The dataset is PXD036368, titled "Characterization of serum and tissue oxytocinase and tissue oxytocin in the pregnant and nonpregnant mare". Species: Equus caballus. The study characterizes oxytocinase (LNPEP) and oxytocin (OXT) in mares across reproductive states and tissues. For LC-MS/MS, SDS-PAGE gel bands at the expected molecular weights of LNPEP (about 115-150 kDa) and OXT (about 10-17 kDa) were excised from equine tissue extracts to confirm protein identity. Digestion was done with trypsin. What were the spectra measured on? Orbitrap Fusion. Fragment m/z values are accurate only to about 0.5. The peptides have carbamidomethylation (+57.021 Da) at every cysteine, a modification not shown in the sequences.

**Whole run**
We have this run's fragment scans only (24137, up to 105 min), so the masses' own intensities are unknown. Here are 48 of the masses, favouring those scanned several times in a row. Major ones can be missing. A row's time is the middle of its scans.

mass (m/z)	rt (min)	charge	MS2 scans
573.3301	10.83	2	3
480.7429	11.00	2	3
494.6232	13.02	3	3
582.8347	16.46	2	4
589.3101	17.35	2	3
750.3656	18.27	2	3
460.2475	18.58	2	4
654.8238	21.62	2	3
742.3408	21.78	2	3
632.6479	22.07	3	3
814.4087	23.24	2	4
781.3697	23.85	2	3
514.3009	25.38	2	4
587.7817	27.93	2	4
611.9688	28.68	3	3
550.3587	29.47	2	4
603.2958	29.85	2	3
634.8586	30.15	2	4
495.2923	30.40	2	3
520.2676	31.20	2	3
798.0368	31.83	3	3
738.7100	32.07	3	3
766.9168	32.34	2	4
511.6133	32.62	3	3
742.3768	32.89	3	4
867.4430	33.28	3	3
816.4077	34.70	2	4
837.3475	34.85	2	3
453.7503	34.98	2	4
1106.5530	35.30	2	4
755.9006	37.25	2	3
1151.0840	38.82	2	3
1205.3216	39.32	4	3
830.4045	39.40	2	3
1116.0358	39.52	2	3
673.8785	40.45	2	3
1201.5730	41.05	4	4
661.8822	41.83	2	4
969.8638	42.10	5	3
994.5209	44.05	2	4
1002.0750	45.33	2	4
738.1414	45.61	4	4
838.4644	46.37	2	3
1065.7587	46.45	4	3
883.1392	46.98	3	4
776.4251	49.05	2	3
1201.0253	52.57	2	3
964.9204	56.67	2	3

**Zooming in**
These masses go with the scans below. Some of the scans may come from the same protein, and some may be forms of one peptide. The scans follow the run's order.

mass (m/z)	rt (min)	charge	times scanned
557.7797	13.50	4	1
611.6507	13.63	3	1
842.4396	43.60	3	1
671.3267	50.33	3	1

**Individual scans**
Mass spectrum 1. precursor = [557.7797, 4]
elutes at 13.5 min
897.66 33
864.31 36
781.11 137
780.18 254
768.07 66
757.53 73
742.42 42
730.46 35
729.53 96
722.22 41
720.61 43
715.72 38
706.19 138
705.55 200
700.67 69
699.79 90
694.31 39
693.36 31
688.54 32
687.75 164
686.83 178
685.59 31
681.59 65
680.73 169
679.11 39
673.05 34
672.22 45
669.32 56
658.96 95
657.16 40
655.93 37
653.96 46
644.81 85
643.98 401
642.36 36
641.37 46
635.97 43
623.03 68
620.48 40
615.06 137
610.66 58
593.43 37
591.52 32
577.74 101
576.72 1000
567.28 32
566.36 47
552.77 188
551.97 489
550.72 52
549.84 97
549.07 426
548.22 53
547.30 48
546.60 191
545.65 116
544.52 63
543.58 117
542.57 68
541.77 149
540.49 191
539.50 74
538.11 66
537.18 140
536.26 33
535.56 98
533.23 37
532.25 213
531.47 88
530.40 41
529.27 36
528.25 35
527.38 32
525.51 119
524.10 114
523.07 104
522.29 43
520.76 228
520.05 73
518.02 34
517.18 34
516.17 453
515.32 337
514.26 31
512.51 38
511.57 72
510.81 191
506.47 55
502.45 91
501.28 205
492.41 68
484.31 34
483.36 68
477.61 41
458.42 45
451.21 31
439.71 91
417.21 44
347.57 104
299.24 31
Proposed sequence: LGQSDPAPLQHQM(+15.99)DVYQKR isolated at M+1 - 90%; LGQSDPAP(+15.99)LQHQMDVYQKR isolated at M+1 - 5%
Fragment ions (best match): 299.24 is b3; 501.28 is b5; 502.45 is b5 13C; 576.72 is y14 3+; 643.98 is y16 3+; 669.32 is b7; 693.36 is y5; 705.55 is y18 3+; 780.18 is y12 2+

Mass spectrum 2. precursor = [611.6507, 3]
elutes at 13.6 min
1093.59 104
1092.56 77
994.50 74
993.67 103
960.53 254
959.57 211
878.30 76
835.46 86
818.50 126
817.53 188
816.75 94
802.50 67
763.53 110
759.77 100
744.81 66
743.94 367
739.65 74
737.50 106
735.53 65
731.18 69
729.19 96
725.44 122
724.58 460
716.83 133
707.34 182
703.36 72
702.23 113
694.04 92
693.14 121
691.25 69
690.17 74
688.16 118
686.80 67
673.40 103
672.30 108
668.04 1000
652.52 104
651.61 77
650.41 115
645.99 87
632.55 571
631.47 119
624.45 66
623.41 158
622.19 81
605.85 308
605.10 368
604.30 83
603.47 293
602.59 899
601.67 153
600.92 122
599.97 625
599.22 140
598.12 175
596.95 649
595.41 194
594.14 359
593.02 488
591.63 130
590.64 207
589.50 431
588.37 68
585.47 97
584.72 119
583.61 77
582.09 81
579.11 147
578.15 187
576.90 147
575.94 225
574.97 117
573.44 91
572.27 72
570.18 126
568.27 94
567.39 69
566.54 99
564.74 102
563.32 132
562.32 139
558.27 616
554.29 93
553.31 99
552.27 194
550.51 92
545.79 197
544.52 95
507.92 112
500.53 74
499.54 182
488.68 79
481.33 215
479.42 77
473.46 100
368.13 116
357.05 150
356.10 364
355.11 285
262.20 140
Proposed sequence: EANALAAGHPAQASAINAR - 99%
Fragment ions: 368.13 is b4-H2O; 473.46 is y4; 544.52 is y5; 552.27 is b6-H2O; 566.54 is b12 2+; 568.27 is y11 2+; 570.18 is b6; 593.02 is b13-H2O 2+; 596.95 is y12 2+; 623.41 is b7-H2O or y13-H2O 2+; 631.47 is y6; 632.55 is y13 2+; 668.04 is y14 2+; 702.23 is y7; 724.58 is y15 2+; 737.50 is b16 2+; 835.46 is b9

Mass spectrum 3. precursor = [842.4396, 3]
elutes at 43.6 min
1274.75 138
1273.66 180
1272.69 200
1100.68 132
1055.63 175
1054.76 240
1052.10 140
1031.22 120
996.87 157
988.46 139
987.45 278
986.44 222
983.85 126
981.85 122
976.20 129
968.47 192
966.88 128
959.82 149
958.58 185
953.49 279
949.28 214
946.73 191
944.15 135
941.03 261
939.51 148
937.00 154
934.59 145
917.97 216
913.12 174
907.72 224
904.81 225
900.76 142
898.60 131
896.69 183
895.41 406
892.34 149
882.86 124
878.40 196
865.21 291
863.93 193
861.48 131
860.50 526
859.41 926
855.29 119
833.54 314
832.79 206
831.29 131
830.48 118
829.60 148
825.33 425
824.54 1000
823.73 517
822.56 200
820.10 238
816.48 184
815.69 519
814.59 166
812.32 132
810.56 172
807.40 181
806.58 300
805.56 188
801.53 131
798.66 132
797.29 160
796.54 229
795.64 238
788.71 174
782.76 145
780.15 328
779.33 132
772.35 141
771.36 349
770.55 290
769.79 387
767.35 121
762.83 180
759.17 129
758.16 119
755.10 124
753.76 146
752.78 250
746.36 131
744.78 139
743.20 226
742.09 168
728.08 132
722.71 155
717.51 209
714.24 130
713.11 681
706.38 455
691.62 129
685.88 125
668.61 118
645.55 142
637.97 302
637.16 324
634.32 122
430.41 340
Proposed sequence: LSPAQLGDICVGNVLQP(+15.99)GAGAIMAR isolated at M+1 - 30%; LSPAQLGDICVGNVLQPGAGAIM(+15.99)AR isolated at M+1 - 25%
Fragment ions (best match): 430.41 is y9 2+; 685.88 is y14 2+; 713.11 is b14 2+; 746.36 is y8; 769.79 is b15 2+; 815.69 is y16 2+; 824.54 is b16-H2O 2+; 833.54 is b16 2+; 859.41 is y9; 860.50 is y9 13C; 895.41 is b9; 987.45 is y10; 988.46 is y10 13C; 1100.68 is y11

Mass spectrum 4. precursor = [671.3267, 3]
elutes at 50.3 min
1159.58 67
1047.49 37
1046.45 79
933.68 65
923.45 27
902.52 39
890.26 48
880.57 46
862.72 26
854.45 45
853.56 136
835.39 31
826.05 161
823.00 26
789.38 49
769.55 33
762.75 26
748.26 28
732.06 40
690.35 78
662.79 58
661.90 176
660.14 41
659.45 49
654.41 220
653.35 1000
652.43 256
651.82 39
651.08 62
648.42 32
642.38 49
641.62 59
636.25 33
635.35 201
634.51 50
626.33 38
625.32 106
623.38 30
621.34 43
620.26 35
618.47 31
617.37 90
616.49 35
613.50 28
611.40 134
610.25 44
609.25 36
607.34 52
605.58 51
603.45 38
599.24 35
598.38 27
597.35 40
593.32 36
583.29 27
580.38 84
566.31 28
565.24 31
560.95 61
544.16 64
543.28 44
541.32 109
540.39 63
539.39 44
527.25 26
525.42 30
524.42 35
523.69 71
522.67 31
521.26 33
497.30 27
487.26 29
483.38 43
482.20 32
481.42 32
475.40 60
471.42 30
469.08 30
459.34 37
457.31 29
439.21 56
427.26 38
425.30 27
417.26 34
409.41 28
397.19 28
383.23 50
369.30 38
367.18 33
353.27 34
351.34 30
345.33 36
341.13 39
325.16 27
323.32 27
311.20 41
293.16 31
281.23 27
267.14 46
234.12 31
Proposed sequence: NM(+15.99)ADEVIQEIYSQIQSK - 90%
Fragment ions: 580.38 is b10 2+; 661.90 is b11 2+; 690.35 is y6; 789.38 is b7; 826.05 is b14 2+; 853.56 is y7; 854.45 is y7 13C; 1046.45 is b9; 1047.49 is b9 13C; 1159.58 is b10

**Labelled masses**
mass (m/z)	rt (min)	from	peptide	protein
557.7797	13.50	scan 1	LGQSDPAPLQHQM(+15.99)DVYQKR isolated at M+1 (site uncertain)	TKT
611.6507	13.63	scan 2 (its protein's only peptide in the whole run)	EANALAAGHPAQASAINAR	SPTBN2 (rests on one peptide)
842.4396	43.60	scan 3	LSPAQLGDICVGNVLQP(+15.99)GAGAIMAR isolated at M+1 (only a guess)	ACAA1, if the peptide is right
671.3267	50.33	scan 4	NM(+15.99)ADEVIQEIYSQIQSK	TKT

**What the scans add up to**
- Scans 1 and 4: 2 peptides of Transketolase (TKT, A0A9L0SW60). These scans cover residues 187-205 and 265-281 of its 706 residues.